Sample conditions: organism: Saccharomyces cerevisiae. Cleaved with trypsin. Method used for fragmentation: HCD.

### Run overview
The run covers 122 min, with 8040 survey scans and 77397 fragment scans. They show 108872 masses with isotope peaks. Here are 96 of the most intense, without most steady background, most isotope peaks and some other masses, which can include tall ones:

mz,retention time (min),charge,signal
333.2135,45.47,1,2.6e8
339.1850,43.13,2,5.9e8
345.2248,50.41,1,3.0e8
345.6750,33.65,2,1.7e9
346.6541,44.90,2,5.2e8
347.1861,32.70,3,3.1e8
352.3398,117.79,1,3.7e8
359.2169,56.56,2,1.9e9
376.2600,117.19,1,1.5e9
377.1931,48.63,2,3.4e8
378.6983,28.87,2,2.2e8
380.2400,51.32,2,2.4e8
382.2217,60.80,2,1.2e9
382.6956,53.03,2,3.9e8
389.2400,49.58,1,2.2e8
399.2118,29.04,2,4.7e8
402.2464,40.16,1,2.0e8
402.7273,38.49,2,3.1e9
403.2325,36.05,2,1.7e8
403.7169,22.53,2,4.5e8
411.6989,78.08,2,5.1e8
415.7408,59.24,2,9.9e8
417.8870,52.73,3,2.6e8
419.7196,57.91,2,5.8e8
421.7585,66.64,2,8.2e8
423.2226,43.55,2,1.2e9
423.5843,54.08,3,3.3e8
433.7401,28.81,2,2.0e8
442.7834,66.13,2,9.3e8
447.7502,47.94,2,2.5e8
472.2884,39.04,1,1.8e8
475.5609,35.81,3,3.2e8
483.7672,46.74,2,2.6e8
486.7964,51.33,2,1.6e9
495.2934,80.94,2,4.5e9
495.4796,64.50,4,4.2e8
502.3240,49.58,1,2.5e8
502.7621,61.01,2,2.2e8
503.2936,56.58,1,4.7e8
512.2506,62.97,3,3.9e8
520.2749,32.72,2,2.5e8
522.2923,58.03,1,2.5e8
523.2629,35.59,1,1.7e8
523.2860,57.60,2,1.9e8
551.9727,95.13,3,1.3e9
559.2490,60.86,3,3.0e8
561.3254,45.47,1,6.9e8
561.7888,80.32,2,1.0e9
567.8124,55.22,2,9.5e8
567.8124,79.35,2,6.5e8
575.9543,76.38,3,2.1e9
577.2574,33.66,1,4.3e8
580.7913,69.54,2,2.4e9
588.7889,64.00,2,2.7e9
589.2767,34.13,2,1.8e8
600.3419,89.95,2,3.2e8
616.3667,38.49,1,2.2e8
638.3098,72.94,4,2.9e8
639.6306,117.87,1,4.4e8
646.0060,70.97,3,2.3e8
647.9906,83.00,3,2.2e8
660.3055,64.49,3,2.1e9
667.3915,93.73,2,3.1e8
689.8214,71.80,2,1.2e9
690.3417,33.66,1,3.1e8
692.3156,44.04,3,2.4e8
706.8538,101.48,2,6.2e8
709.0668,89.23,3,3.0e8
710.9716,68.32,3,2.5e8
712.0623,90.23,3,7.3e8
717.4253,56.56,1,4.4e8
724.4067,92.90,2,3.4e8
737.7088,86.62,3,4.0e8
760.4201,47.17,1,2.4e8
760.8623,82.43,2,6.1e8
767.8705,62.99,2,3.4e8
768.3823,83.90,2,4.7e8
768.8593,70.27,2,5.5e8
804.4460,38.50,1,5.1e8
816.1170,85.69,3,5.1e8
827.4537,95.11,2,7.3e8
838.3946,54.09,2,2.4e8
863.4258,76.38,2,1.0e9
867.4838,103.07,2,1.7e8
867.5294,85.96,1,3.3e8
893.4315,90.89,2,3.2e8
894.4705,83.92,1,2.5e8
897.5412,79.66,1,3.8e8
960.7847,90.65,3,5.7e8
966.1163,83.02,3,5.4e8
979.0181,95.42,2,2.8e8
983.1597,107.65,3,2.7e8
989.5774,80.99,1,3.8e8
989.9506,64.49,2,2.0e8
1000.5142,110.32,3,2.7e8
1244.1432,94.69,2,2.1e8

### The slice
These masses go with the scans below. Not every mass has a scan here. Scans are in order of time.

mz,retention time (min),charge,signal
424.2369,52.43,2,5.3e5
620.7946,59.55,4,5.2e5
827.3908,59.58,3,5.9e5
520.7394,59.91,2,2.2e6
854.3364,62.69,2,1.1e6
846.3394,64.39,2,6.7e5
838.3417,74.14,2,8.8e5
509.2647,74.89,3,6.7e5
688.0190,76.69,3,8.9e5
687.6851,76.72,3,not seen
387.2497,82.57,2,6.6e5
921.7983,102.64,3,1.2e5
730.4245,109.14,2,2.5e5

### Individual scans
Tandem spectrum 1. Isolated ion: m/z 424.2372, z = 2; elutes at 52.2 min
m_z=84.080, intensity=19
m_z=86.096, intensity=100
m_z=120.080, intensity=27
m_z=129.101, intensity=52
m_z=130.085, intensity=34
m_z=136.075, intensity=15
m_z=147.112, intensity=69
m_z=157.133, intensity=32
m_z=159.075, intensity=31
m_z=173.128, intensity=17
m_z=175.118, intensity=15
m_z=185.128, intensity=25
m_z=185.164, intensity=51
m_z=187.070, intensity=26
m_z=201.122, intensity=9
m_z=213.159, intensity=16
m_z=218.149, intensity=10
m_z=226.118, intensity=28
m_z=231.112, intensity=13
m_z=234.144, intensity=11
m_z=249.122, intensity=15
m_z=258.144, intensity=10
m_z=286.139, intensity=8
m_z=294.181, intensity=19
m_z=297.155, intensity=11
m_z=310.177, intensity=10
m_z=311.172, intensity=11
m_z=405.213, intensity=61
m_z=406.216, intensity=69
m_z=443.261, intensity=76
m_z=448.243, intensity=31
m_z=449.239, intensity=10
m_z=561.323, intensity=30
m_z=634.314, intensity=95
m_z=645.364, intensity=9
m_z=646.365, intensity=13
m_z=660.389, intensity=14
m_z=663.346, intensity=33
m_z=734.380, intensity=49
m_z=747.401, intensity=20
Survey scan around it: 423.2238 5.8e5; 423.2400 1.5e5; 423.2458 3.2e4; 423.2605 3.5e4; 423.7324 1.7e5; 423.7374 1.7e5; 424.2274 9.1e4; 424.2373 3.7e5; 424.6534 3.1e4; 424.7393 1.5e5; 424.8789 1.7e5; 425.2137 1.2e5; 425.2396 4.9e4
Assignment: IAGYPQAK (99%)
Fragment assignments:
m_z=84.080, intensity=19, label=Imm-K-NH3
m_z=86.096, intensity=100, label=Imm-L/I
m_z=120.080, intensity=27, label=none
m_z=129.101, intensity=52, label=y1-H2O
m_z=130.085, intensity=34, label=y1-NH3
m_z=136.075, intensity=15, label=Imm-Y
m_z=147.112, intensity=69, label=y1
m_z=157.133, intensity=32, label=a2
m_z=159.075, intensity=31, label=none
m_z=173.128, intensity=17, label=none
m_z=175.118, intensity=15, label=none
m_z=185.128, intensity=25, label=b2
m_z=185.164, intensity=51, label=none
m_z=187.070, intensity=26, label=none
m_z=201.122, intensity=9, label=y2-NH3
m_z=213.159, intensity=16, label=none
m_z=218.149, intensity=10, label=y2
m_z=226.118, intensity=28, label=PQ internal
m_z=231.112, intensity=13, label=none
m_z=234.144, intensity=11, label=none
m_z=249.122, intensity=15, label=none
m_z=258.144, intensity=10, label=none
m_z=286.139, intensity=8, label=none
m_z=294.181, intensity=19, label=none
m_z=297.155, intensity=11, label=PQA internal
m_z=310.177, intensity=10, label=none
m_z=311.172, intensity=11, label=none
m_z=405.213, intensity=61, label=b4
m_z=406.216, intensity=69, label=none
m_z=443.261, intensity=76, label=y4
m_z=448.243, intensity=31, label=none
m_z=449.239, intensity=10, label=none
m_z=561.323, intensity=30, label=none
m_z=634.314, intensity=95, label=none
m_z=645.364, intensity=9, label=none
m_z=646.365, intensity=13, label=none
m_z=660.389, intensity=14, label=none
m_z=663.346, intensity=33, label=y6
m_z=734.380, intensity=49, label=y7
m_z=747.401, intensity=20, label=none

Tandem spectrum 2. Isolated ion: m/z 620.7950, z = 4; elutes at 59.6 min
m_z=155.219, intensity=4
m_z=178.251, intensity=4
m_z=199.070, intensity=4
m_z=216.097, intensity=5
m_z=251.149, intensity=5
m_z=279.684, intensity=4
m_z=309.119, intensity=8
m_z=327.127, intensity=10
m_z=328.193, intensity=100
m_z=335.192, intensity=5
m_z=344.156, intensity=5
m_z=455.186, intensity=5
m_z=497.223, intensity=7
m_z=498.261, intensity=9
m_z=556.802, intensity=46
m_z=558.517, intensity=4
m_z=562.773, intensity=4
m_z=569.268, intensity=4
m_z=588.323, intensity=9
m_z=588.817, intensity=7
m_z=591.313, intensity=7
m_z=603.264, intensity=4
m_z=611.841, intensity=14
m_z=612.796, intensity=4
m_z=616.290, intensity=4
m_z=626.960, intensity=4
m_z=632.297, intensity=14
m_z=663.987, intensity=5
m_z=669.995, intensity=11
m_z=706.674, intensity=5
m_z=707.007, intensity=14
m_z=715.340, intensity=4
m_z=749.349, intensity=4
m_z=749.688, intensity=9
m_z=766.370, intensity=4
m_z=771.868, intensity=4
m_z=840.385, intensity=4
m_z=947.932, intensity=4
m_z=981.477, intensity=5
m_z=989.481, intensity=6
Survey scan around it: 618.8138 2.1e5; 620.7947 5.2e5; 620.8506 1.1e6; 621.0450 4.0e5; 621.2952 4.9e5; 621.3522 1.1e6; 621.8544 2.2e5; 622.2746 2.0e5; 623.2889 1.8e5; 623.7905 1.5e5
Assignment: ESQQLSQHSHISHGSAC[+71.0371]ASVTSK (90%)
Fragment assignments:
m_z=155.219, intensity=4, label=none
m_z=178.251, intensity=4, label=none
m_z=199.070, intensity=4, label=b2-H2O
m_z=216.097, intensity=5, label=GSA internal
m_z=251.149, intensity=5, label=none
m_z=279.684, intensity=4, label=none
m_z=309.119, intensity=8, label=none
m_z=327.127, intensity=10, label=b3-H2O
m_z=328.193, intensity=100, label=none
m_z=335.192, intensity=5, label=y3
m_z=344.156, intensity=5, label=SQQ internal
m_z=455.186, intensity=5, label=b4-H2O
m_z=497.223, intensity=7, label=none
m_z=498.261, intensity=9, label=none
m_z=556.802, intensity=46, label=none
m_z=558.517, intensity=4, label=none
m_z=562.773, intensity=4, label=none
m_z=569.268, intensity=4, label=b5-NH3
m_z=588.323, intensity=9, label=none
m_z=588.817, intensity=7, label=none
m_z=591.313, intensity=7, label=none
m_z=603.264, intensity=4, label=none
m_z=611.841, intensity=14, label=none
m_z=612.796, intensity=4, label=none
m_z=616.290, intensity=4, label=p-H2O^4+
m_z=626.960, intensity=4, label=none
m_z=632.297, intensity=14, label=y18^3+
m_z=663.987, intensity=5, label=none
m_z=669.995, intensity=11, label=y19^3+
m_z=706.674, intensity=5, label=none
m_z=707.007, intensity=14, label=none
m_z=715.340, intensity=4, label=none
m_z=749.349, intensity=4, label=y7-NH3
m_z=749.688, intensity=9, label=b21^3+
m_z=766.370, intensity=4, label=y7
m_z=771.868, intensity=4, label=y15^2+
m_z=840.385, intensity=4, label=y16^2+
m_z=947.932, intensity=4, label=y18^2+
m_z=981.477, intensity=5, label=y10
m_z=989.481, intensity=6, label=none

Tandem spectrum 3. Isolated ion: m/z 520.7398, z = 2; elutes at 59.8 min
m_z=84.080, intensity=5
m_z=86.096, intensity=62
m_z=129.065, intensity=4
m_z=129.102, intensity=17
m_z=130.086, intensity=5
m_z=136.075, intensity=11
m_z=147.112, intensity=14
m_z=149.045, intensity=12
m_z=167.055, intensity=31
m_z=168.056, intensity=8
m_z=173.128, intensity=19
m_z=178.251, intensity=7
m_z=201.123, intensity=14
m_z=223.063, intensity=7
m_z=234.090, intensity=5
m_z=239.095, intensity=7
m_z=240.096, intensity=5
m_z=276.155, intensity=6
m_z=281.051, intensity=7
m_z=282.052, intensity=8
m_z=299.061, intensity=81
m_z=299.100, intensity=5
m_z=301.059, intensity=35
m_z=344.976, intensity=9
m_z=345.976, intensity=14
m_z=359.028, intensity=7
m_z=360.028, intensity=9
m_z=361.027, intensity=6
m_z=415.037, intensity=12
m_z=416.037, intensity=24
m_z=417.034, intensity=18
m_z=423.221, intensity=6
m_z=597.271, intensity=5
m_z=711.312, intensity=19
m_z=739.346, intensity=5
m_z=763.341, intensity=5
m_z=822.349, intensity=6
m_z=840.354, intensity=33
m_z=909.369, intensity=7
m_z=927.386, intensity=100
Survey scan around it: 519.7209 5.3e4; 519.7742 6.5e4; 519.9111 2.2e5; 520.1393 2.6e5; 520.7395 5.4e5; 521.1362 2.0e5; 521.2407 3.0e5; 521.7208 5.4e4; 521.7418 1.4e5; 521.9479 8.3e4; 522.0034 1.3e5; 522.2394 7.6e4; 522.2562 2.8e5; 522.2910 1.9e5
Assignment: ISENC[+71.0371]FEK (90%)
Fragment assignments:
m_z=84.080, intensity=5, label=Imm-K-NH3
m_z=86.096, intensity=62, label=Imm-L/I
m_z=129.065, intensity=4, label=none
m_z=129.102, intensity=17, label=y1-H2O
m_z=130.086, intensity=5, label=y1-NH3
m_z=136.075, intensity=11, label=none
m_z=147.112, intensity=14, label=y1
m_z=149.045, intensity=12, label=none
m_z=167.055, intensity=31, label=none
m_z=168.056, intensity=8, label=none
m_z=173.128, intensity=19, label=a2
m_z=178.251, intensity=7, label=none
m_z=201.123, intensity=14, label=b2
m_z=223.063, intensity=7, label=none
m_z=234.090, intensity=5, label=none
m_z=239.095, intensity=7, label=none
m_z=240.096, intensity=5, label=none
m_z=276.155, intensity=6, label=y2
m_z=281.051, intensity=7, label=none
m_z=282.052, intensity=8, label=none
m_z=299.061, intensity=81, label=none
m_z=299.100, intensity=5, label=none
m_z=301.059, intensity=35, label=none
m_z=344.976, intensity=9, label=none
m_z=345.976, intensity=14, label=none
m_z=359.028, intensity=7, label=none
m_z=360.028, intensity=9, label=none
m_z=361.027, intensity=6, label=none
m_z=415.037, intensity=12, label=none
m_z=416.037, intensity=24, label=none
m_z=417.034, intensity=18, label=none
m_z=423.221, intensity=6, label=y3
m_z=597.271, intensity=5, label=y4
m_z=711.312, intensity=19, label=y5
m_z=739.346, intensity=5, label=none
m_z=763.341, intensity=5, label=none
m_z=822.349, intensity=6, label=y6-H2O
m_z=840.354, intensity=33, label=y6
m_z=909.369, intensity=7, label=y7-H2O
m_z=927.386, intensity=100, label=y7

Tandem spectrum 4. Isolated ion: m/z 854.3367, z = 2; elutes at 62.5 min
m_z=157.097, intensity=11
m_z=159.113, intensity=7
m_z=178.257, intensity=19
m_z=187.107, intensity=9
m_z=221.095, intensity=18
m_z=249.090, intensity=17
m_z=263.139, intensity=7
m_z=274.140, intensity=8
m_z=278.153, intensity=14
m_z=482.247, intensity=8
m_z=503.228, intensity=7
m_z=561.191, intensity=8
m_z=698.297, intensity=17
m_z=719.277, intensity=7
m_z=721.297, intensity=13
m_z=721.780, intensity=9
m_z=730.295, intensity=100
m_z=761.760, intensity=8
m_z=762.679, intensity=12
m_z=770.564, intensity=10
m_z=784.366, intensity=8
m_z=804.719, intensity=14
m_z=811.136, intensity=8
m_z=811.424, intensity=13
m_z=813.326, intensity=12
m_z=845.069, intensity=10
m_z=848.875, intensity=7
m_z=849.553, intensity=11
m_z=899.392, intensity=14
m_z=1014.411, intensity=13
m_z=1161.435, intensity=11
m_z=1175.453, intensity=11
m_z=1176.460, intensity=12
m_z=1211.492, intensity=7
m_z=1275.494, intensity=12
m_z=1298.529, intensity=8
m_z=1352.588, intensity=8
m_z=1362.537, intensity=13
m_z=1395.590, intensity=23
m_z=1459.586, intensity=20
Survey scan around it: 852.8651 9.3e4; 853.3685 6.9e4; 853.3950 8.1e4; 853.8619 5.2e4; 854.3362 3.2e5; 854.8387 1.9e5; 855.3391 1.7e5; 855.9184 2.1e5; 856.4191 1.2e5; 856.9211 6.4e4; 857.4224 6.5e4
Assignment: M(ox)TPSNM(ox)DDNTSGFMK (99%)
Fragment assignments:
m_z=157.097, intensity=11, label=none
m_z=159.113, intensity=7, label=none
m_z=178.257, intensity=19, label=none
m_z=187.107, intensity=9, label=none
m_z=221.095, intensity=18, label=a2
m_z=249.090, intensity=17, label=b2
m_z=263.139, intensity=7, label=none
m_z=274.140, intensity=8, label=none
m_z=278.153, intensity=14, label=y2
m_z=482.247, intensity=8, label=y4
m_z=503.228, intensity=7, label=none
m_z=561.191, intensity=8, label=none
m_z=698.297, intensity=17, label=y13-CH4SO^2+
m_z=719.277, intensity=7, label=none
m_z=721.297, intensity=13, label=y13-H2O^2+
m_z=721.780, intensity=9, label=y13-NH3^2+
m_z=730.295, intensity=100, label=y13^2+
m_z=761.760, intensity=8, label=none
m_z=762.679, intensity=12, label=none
m_z=770.564, intensity=10, label=none
m_z=784.366, intensity=8, label=y7
m_z=804.719, intensity=14, label=none
m_z=811.136, intensity=8, label=none
m_z=811.424, intensity=13, label=none
m_z=813.326, intensity=12, label=none
m_z=845.069, intensity=10, label=none
m_z=848.875, intensity=7, label=none
m_z=849.553, intensity=11, label=none
m_z=899.392, intensity=14, label=y8
m_z=1014.411, intensity=13, label=y9
m_z=1161.435, intensity=11, label=y10
m_z=1175.453, intensity=11, label=none
m_z=1176.460, intensity=12, label=none
m_z=1211.492, intensity=7, label=y11-CH4SO
m_z=1275.494, intensity=12, label=y11
m_z=1298.529, intensity=8, label=y12-CH4SO
m_z=1352.588, intensity=8, label=none
m_z=1362.537, intensity=13, label=y12
m_z=1395.590, intensity=23, label=y13-CH4SO
m_z=1459.586, intensity=20, label=y13

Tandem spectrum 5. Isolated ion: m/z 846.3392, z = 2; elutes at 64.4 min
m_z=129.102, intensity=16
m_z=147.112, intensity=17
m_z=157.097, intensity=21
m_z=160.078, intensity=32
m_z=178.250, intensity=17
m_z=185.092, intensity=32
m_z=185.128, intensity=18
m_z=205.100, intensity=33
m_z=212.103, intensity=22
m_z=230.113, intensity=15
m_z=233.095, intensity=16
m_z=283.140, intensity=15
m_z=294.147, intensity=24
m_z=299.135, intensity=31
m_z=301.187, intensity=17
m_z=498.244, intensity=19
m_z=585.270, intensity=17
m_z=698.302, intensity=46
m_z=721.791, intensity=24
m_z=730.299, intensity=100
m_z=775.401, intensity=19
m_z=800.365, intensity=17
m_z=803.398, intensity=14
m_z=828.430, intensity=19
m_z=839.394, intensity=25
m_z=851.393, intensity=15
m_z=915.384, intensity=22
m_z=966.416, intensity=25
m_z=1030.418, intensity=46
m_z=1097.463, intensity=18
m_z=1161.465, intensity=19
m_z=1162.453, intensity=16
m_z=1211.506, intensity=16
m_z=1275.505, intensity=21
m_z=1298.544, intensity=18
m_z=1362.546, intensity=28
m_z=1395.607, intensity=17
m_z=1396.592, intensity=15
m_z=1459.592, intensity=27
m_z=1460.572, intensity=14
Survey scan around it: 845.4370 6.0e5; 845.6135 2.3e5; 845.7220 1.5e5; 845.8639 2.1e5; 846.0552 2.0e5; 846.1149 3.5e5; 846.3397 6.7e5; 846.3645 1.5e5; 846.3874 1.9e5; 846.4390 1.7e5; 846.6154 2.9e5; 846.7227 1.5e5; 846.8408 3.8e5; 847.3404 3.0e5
Relative to scan 4, the neutral mass is about 15.99 Da lighter. The peaks in common include scan 4's y11, y12, y13 and y13^2+. Shifted by that mass: scan 4's b2 to 233.095.
Assignment: MTPSNMDDNTSGFM(ox)K (99%)
Fragment assignments:
m_z=129.102, intensity=16, label=y1-H2O
m_z=147.112, intensity=17, label=y1
m_z=157.097, intensity=21, label=PS-CO internal
m_z=160.078, intensity=32, label=none
m_z=178.250, intensity=17, label=none
m_z=185.092, intensity=32, label=PS internal
m_z=185.128, intensity=18, label=none
m_z=205.100, intensity=33, label=a2
m_z=212.103, intensity=22, label=none
m_z=230.113, intensity=15, label=none
m_z=233.095, intensity=16, label=b2
m_z=283.140, intensity=15, label=none
m_z=294.147, intensity=24, label=y2
m_z=299.135, intensity=31, label=PSN internal
m_z=301.187, intensity=17, label=none
m_z=498.244, intensity=19, label=y4
m_z=585.270, intensity=17, label=y5
m_z=698.302, intensity=46, label=y13-CH4SO^2+
m_z=721.791, intensity=24, label=y13-NH3^2+
m_z=730.299, intensity=100, label=y13^2+
m_z=775.401, intensity=19, label=none
m_z=800.365, intensity=17, label=y7
m_z=803.398, intensity=14, label=none
m_z=828.430, intensity=19, label=none
m_z=839.394, intensity=25, label=none
m_z=851.393, intensity=15, label=y8-CH4SO
m_z=915.384, intensity=22, label=y8
m_z=966.416, intensity=25, label=y9-CH4SO
m_z=1030.418, intensity=46, label=y9
m_z=1097.463, intensity=18, label=y10-CH4SO
m_z=1161.465, intensity=19, label=y10
m_z=1162.453, intensity=16, label=none
m_z=1211.506, intensity=16, label=y11-CH4SO
m_z=1275.505, intensity=21, label=y11
m_z=1298.544, intensity=18, label=y12-CH4SO
m_z=1362.546, intensity=28, label=y12
m_z=1395.607, intensity=17, label=none
m_z=1396.592, intensity=15, label=none
m_z=1459.592, intensity=27, label=y13
m_z=1460.572, intensity=14, label=none

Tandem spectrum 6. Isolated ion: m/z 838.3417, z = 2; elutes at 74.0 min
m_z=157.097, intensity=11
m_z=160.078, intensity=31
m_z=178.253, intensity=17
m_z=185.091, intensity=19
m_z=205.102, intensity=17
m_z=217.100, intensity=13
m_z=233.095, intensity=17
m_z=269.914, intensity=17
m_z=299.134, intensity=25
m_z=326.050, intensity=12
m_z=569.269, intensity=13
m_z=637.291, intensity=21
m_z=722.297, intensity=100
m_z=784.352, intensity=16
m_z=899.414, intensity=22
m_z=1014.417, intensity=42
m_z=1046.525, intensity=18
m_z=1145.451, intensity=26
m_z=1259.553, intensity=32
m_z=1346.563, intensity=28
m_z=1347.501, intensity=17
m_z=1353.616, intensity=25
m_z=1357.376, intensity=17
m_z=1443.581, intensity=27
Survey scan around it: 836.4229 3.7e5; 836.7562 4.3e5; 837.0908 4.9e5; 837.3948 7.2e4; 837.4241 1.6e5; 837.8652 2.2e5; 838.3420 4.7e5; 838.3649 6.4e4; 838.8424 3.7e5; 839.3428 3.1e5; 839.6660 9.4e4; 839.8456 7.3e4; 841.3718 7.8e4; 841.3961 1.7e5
Relative to scan 5, the neutral mass is about 16.00 Da lighter. Shared peaks include scan 5's b2. Shifted by that mass: that scan's y5 to 569.269, y7 to 784.352, y9 to 1014.417, y10 to 1145.451, y13 to 1443.581.
Assignment: MTPSNMDDNTSGFMK (90%)
Fragment assignments:
m_z=157.097, intensity=11, label=PS-CO internal
m_z=160.078, intensity=31, label=none
m_z=178.253, intensity=17, label=none
m_z=185.091, intensity=19, label=PS internal
m_z=205.102, intensity=17, label=a2
m_z=217.100, intensity=13, label=none
m_z=233.095, intensity=17, label=b2
m_z=269.914, intensity=17, label=none
m_z=299.134, intensity=25, label=PSN internal
m_z=326.050, intensity=12, label=none
m_z=569.269, intensity=13, label=y5
m_z=637.291, intensity=21, label=none
m_z=722.297, intensity=100, label=y13^2+
m_z=784.352, intensity=16, label=y7
m_z=899.414, intensity=22, label=none
m_z=1014.417, intensity=42, label=y9
m_z=1046.525, intensity=18, label=none
m_z=1145.451, intensity=26, label=y10
m_z=1259.553, intensity=32, label=none
m_z=1346.563, intensity=28, label=none
m_z=1347.501, intensity=17, label=none
m_z=1353.616, intensity=25, label=none
m_z=1357.376, intensity=17, label=none
m_z=1443.581, intensity=27, label=y13

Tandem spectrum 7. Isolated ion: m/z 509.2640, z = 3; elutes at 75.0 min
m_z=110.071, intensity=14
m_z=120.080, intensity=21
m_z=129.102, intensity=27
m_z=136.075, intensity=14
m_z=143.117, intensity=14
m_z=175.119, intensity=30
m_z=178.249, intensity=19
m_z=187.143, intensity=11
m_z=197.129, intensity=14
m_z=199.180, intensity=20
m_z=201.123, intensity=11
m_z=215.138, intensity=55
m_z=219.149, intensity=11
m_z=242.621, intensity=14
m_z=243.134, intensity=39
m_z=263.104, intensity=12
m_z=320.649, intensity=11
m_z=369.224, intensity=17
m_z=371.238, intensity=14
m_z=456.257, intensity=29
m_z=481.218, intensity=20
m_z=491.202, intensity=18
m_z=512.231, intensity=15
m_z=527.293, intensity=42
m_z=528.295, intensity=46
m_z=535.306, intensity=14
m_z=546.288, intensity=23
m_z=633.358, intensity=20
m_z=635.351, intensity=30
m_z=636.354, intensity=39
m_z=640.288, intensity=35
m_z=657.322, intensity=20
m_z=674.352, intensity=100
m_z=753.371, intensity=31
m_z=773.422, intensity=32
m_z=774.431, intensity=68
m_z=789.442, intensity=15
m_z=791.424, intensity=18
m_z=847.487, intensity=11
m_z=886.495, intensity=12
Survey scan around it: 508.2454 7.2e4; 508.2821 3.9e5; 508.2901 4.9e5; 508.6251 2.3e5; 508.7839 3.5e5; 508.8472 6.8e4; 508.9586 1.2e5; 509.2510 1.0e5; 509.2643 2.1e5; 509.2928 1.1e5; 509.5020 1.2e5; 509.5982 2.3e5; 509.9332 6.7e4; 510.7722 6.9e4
Assignment: M(ox)HNIQLVQEIER (99%)
Fragment assignments:
m_z=110.071, intensity=14, label=Imm-H
m_z=120.080, intensity=21, label=none
m_z=129.102, intensity=27, label=none
m_z=136.075, intensity=14, label=none
m_z=143.117, intensity=14, label=none
m_z=175.119, intensity=30, label=y1
m_z=178.249, intensity=19, label=none
m_z=187.143, intensity=11, label=none
m_z=197.129, intensity=14, label=none
m_z=199.180, intensity=20, label=none
m_z=201.123, intensity=11, label=none
m_z=215.138, intensity=55, label=none
m_z=219.149, intensity=11, label=none
m_z=242.621, intensity=14, label=none
m_z=243.134, intensity=39, label=none
m_z=263.104, intensity=12, label=none
m_z=320.649, intensity=11, label=b5^2+
m_z=369.224, intensity=17, label=none
m_z=371.238, intensity=14, label=none
m_z=456.257, intensity=29, label=none
m_z=481.218, intensity=20, label=none
m_z=491.202, intensity=18, label=none
m_z=512.231, intensity=15, label=b4
m_z=527.293, intensity=42, label=none
m_z=528.295, intensity=46, label=none
m_z=535.306, intensity=14, label=none
m_z=546.288, intensity=23, label=y4
m_z=633.358, intensity=20, label=none
m_z=635.351, intensity=30, label=none
m_z=636.354, intensity=39, label=none
m_z=640.288, intensity=35, label=b5
m_z=657.322, intensity=20, label=y5-NH3
m_z=674.352, intensity=100, label=y5
m_z=753.371, intensity=31, label=b6
m_z=773.422, intensity=32, label=y6
m_z=774.431, intensity=68, label=none
m_z=789.442, intensity=15, label=none
m_z=791.424, intensity=18, label=none
m_z=847.487, intensity=11, label=none
m_z=886.495, intensity=12, label=y7

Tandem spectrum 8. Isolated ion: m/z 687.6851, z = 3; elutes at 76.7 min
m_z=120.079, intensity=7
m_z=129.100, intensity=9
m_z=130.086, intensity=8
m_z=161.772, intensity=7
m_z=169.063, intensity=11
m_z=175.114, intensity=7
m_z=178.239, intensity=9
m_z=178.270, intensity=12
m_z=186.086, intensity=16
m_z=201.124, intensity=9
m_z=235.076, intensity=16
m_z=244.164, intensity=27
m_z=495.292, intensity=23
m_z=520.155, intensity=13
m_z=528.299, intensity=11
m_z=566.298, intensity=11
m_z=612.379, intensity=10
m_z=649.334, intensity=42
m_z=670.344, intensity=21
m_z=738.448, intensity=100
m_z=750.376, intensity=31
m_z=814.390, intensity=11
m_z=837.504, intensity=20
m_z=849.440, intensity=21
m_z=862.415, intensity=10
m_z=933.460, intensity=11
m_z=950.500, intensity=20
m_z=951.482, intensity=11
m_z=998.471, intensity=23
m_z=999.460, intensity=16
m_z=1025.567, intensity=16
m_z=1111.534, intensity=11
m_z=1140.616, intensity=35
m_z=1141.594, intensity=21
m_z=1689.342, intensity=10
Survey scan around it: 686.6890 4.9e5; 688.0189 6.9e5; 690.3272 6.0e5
Assignment: GQFTAHVEQITVTPYQNK (90%)
Fragment assignments:
m_z=120.079, intensity=7, label=Imm-F
m_z=129.100, intensity=9, label=none
m_z=130.086, intensity=8, label=y1-NH3
m_z=161.772, intensity=7, label=none
m_z=169.063, intensity=11, label=b2-NH3
m_z=175.114, intensity=7, label=none
m_z=178.239, intensity=9, label=none
m_z=178.270, intensity=12, label=none
m_z=186.086, intensity=16, label=b2
m_z=201.124, intensity=9, label=none
m_z=235.076, intensity=16, label=none
m_z=244.164, intensity=27, label=none
m_z=495.292, intensity=23, label=none
m_z=520.155, intensity=13, label=none
m_z=528.299, intensity=11, label=none
m_z=566.298, intensity=11, label=none
m_z=612.379, intensity=10, label=none
m_z=649.334, intensity=42, label=y5
m_z=670.344, intensity=21, label=none
m_z=738.448, intensity=100, label=none
m_z=750.376, intensity=31, label=y6
m_z=814.390, intensity=11, label=none
m_z=837.504, intensity=20, label=none
m_z=849.440, intensity=21, label=y7
m_z=862.415, intensity=10, label=none
m_z=933.460, intensity=11, label=y8-NH3
m_z=950.500, intensity=20, label=y8
m_z=951.482, intensity=11, label=none
m_z=998.471, intensity=23, label=b9
m_z=999.460, intensity=16, label=none
m_z=1025.567, intensity=16, label=none
m_z=1111.534, intensity=11, label=b10
m_z=1140.616, intensity=35, label=none
m_z=1141.594, intensity=21, label=none
m_z=1689.342, intensity=10, label=none

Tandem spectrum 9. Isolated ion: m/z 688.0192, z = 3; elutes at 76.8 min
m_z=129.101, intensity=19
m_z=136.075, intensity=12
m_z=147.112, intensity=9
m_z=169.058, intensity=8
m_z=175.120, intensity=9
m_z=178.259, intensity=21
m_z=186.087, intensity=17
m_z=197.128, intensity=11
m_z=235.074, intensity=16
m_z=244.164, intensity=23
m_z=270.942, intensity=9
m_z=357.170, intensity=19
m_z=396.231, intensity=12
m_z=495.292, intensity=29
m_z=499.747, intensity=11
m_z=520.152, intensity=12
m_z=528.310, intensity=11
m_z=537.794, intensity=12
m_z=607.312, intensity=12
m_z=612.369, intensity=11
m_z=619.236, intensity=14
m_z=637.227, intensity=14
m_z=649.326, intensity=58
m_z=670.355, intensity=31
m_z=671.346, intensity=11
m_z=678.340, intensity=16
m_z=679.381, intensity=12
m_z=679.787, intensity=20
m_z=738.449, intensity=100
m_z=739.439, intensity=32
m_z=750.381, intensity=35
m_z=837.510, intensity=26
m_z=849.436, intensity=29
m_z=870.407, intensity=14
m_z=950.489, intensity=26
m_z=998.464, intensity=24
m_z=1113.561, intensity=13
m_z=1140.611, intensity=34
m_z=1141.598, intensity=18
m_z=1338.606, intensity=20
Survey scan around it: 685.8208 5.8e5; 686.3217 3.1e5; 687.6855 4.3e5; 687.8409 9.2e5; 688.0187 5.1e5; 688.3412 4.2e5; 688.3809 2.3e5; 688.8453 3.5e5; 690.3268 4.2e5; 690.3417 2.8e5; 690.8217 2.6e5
Assignment: GQFTAHVEQITVTPYQNK via the M+1 peak (90%)
Fragment assignments:
m_z=129.101, intensity=19, label=y1-H2O
m_z=136.075, intensity=12, label=Imm-Y
m_z=147.112, intensity=9, label=y1
m_z=169.058, intensity=8, label=b2-NH3
m_z=175.120, intensity=9, label=none
m_z=178.259, intensity=21, label=none
m_z=186.087, intensity=17, label=b2
m_z=197.128, intensity=11, label=none
m_z=235.074, intensity=16, label=none
m_z=244.164, intensity=23, label=none
m_z=270.942, intensity=9, label=none
m_z=357.170, intensity=19, label=none
m_z=396.231, intensity=12, label=none
m_z=495.292, intensity=29, label=none
m_z=499.747, intensity=11, label=none
m_z=520.152, intensity=12, label=none
m_z=528.310, intensity=11, label=none
m_z=537.794, intensity=12, label=none
m_z=607.312, intensity=12, label=none
m_z=612.369, intensity=11, label=none
m_z=619.236, intensity=14, label=none
m_z=637.227, intensity=14, label=none
m_z=649.326, intensity=58, label=y5
m_z=670.355, intensity=31, label=none
m_z=671.346, intensity=11, label=none
m_z=678.340, intensity=16, label=none
m_z=679.381, intensity=12, label=none
m_z=679.787, intensity=20, label=none
m_z=738.449, intensity=100, label=none
m_z=739.439, intensity=32, label=none
m_z=750.381, intensity=35, label=y6
m_z=837.510, intensity=26, label=none
m_z=849.436, intensity=29, label=y7
m_z=870.407, intensity=14, label=b8
m_z=950.489, intensity=26, label=y8
m_z=998.464, intensity=24, label=b9
m_z=1113.561, intensity=13, label=none
m_z=1140.611, intensity=34, label=none
m_z=1141.598, intensity=18, label=none
m_z=1338.606, intensity=20, label=none

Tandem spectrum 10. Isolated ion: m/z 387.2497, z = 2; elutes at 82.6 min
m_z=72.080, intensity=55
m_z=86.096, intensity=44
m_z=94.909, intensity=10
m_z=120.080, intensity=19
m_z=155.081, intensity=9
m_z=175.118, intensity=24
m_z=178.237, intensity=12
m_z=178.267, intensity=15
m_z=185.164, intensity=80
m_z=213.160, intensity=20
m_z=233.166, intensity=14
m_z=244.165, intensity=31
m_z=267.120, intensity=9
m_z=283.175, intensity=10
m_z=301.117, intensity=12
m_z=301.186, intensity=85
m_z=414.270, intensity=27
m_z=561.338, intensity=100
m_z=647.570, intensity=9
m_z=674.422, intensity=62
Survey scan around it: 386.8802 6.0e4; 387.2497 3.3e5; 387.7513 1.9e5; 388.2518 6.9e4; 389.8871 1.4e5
Assignment: VLFLGPK (99%)
Fragment assignments:
m_z=72.080, intensity=55, label=Imm-V
m_z=86.096, intensity=44, label=Imm-L/I
m_z=94.909, intensity=10, label=none
m_z=120.080, intensity=19, label=Imm-F
m_z=155.081, intensity=9, label=GP internal
m_z=175.118, intensity=24, label=none
m_z=178.237, intensity=12, label=none
m_z=178.267, intensity=15, label=none
m_z=185.164, intensity=80, label=a2
m_z=213.160, intensity=20, label=b2
m_z=233.166, intensity=14, label=none
m_z=244.165, intensity=31, label=y2
m_z=267.120, intensity=9, label=none
m_z=283.175, intensity=10, label=y3-H2O
m_z=301.117, intensity=12, label=none
m_z=301.186, intensity=85, label=y3
m_z=414.270, intensity=27, label=y4
m_z=561.338, intensity=100, label=y5
m_z=647.570, intensity=9, label=none
m_z=674.422, intensity=62, label=y6

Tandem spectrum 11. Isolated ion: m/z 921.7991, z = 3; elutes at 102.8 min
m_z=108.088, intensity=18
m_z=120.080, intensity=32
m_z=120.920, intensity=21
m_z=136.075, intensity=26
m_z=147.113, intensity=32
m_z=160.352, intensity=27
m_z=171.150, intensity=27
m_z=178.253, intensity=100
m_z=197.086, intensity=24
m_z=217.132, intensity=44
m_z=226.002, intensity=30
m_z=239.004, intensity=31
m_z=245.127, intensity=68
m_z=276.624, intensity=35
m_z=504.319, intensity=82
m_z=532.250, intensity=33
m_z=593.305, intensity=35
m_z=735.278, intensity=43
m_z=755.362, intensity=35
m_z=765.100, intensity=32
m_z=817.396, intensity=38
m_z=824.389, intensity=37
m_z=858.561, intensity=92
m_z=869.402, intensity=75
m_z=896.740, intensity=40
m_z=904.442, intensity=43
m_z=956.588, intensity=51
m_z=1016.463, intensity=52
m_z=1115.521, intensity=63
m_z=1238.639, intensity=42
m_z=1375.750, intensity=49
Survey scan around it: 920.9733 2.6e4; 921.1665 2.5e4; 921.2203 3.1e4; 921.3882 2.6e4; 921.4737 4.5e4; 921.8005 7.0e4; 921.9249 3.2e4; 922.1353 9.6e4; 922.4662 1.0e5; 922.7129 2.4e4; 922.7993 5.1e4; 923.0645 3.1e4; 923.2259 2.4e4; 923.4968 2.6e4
Assignment: HFQNQVDFVC[+71.0371]VSGSTSPIIEPLFK (90%)
Fragment assignments:
m_z=108.088, intensity=18, label=none
m_z=120.080, intensity=32, label=Imm-F
m_z=120.920, intensity=21, label=none
m_z=136.075, intensity=26, label=none
m_z=147.113, intensity=32, label=y1
m_z=160.352, intensity=27, label=none
m_z=171.150, intensity=27, label=none
m_z=178.253, intensity=100, label=none
m_z=197.086, intensity=24, label=none
m_z=217.132, intensity=44, label=none
m_z=226.002, intensity=30, label=none
m_z=239.004, intensity=31, label=none
m_z=245.127, intensity=68, label=none
m_z=276.624, intensity=35, label=none
m_z=504.319, intensity=82, label=y4
m_z=532.250, intensity=33, label=none
m_z=593.305, intensity=35, label=none
m_z=735.278, intensity=43, label=none
m_z=755.362, intensity=35, label=none
m_z=765.100, intensity=32, label=none
m_z=817.396, intensity=38, label=none
m_z=824.389, intensity=37, label=none
m_z=858.561, intensity=92, label=none
m_z=869.402, intensity=75, label=b7
m_z=896.740, intensity=40, label=none
m_z=904.442, intensity=43, label=none
m_z=956.588, intensity=51, label=y8
m_z=1016.463, intensity=52, label=b8
m_z=1115.521, intensity=63, label=b9
m_z=1238.639, intensity=42, label=none
m_z=1375.750, intensity=49, label=y13

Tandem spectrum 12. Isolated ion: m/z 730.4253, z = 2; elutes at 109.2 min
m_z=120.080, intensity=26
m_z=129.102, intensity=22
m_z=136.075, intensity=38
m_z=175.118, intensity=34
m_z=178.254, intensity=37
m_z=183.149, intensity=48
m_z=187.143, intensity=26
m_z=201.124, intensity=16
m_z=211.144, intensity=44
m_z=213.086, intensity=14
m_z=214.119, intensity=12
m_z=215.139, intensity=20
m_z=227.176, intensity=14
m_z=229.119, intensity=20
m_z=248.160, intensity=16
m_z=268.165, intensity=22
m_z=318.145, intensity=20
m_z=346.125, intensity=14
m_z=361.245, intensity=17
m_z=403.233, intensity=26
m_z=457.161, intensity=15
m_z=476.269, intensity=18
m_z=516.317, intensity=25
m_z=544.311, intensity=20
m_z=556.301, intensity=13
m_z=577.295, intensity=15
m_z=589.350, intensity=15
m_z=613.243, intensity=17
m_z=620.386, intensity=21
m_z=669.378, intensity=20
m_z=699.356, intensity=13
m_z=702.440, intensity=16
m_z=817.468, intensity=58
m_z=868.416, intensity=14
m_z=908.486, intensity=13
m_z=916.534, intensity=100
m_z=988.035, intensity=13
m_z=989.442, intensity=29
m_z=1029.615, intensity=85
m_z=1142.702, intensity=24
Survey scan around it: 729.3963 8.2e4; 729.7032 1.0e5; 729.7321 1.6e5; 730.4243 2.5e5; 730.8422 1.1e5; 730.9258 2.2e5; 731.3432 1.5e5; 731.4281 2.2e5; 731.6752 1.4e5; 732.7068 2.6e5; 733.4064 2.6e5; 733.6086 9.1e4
Assignment: YGPLLVDIIDITK (99%)
Fragment assignments:
m_z=120.080, intensity=26, label=none
m_z=129.102, intensity=22, label=y1-H2O
m_z=136.075, intensity=38, label=Imm-Y
m_z=175.118, intensity=34, label=none
m_z=178.254, intensity=37, label=none
m_z=183.149, intensity=48, label=PL-CO internal
m_z=187.143, intensity=26, label=IT-CO internal
m_z=201.124, intensity=16, label=DI-CO internal
m_z=211.144, intensity=44, label=PL internal
m_z=213.086, intensity=14, label=none
m_z=214.119, intensity=12, label=none
m_z=215.139, intensity=20, label=IT internal
m_z=227.176, intensity=14, label=LL internal
m_z=229.119, intensity=20, label=DI internal
m_z=248.160, intensity=16, label=y2
m_z=268.165, intensity=22, label=GPL internal
m_z=318.145, intensity=20, label=b3
m_z=346.125, intensity=14, label=none
m_z=361.245, intensity=17, label=y3
m_z=403.233, intensity=26, label=none
m_z=457.161, intensity=15, label=none
m_z=476.269, intensity=18, label=y4
m_z=516.317, intensity=25, label=a5
m_z=544.311, intensity=20, label=b5
m_z=556.301, intensity=13, label=none
m_z=577.295, intensity=15, label=none
m_z=589.350, intensity=15, label=y5
m_z=613.243, intensity=17, label=none
m_z=620.386, intensity=21, label=y11^2+
m_z=669.378, intensity=20, label=none
m_z=699.356, intensity=13, label=none
m_z=702.440, intensity=16, label=y6
m_z=817.468, intensity=58, label=y7
m_z=868.416, intensity=14, label=none
m_z=908.486, intensity=13, label=none
m_z=916.534, intensity=100, label=y8
m_z=988.035, intensity=13, label=none
m_z=989.442, intensity=29, label=none
m_z=1029.615, intensity=85, label=y9
m_z=1142.702, intensity=24, label=y10

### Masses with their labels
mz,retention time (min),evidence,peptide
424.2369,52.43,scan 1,IAGYPQAK
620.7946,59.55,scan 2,ESQQLSQHSHISHGSAC[+71.0371]ASVTSK
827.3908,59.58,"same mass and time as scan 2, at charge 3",ESQQLSQHSHISHGSAC[+71.0371]ASVTSK
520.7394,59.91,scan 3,ISENC[+71.0371]FEK
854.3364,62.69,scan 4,M(ox)TPSNM(ox)DDNTSGFMK
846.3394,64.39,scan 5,MTPSNMDDNTSGFM(ox)K
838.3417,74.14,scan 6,MTPSNMDDNTSGFMK
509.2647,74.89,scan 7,M(ox)HNIQLVQEIER
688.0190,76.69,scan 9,GQFTAHVEQITVTPYQNK via the M+1 peak
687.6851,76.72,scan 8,GQFTAHVEQITVTPYQNK
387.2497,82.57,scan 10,VLFLGPK
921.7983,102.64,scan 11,HFQNQVDFVC[+71.0371]VSGSTSPIIEPLFK
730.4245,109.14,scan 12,YGPLLVDIIDITK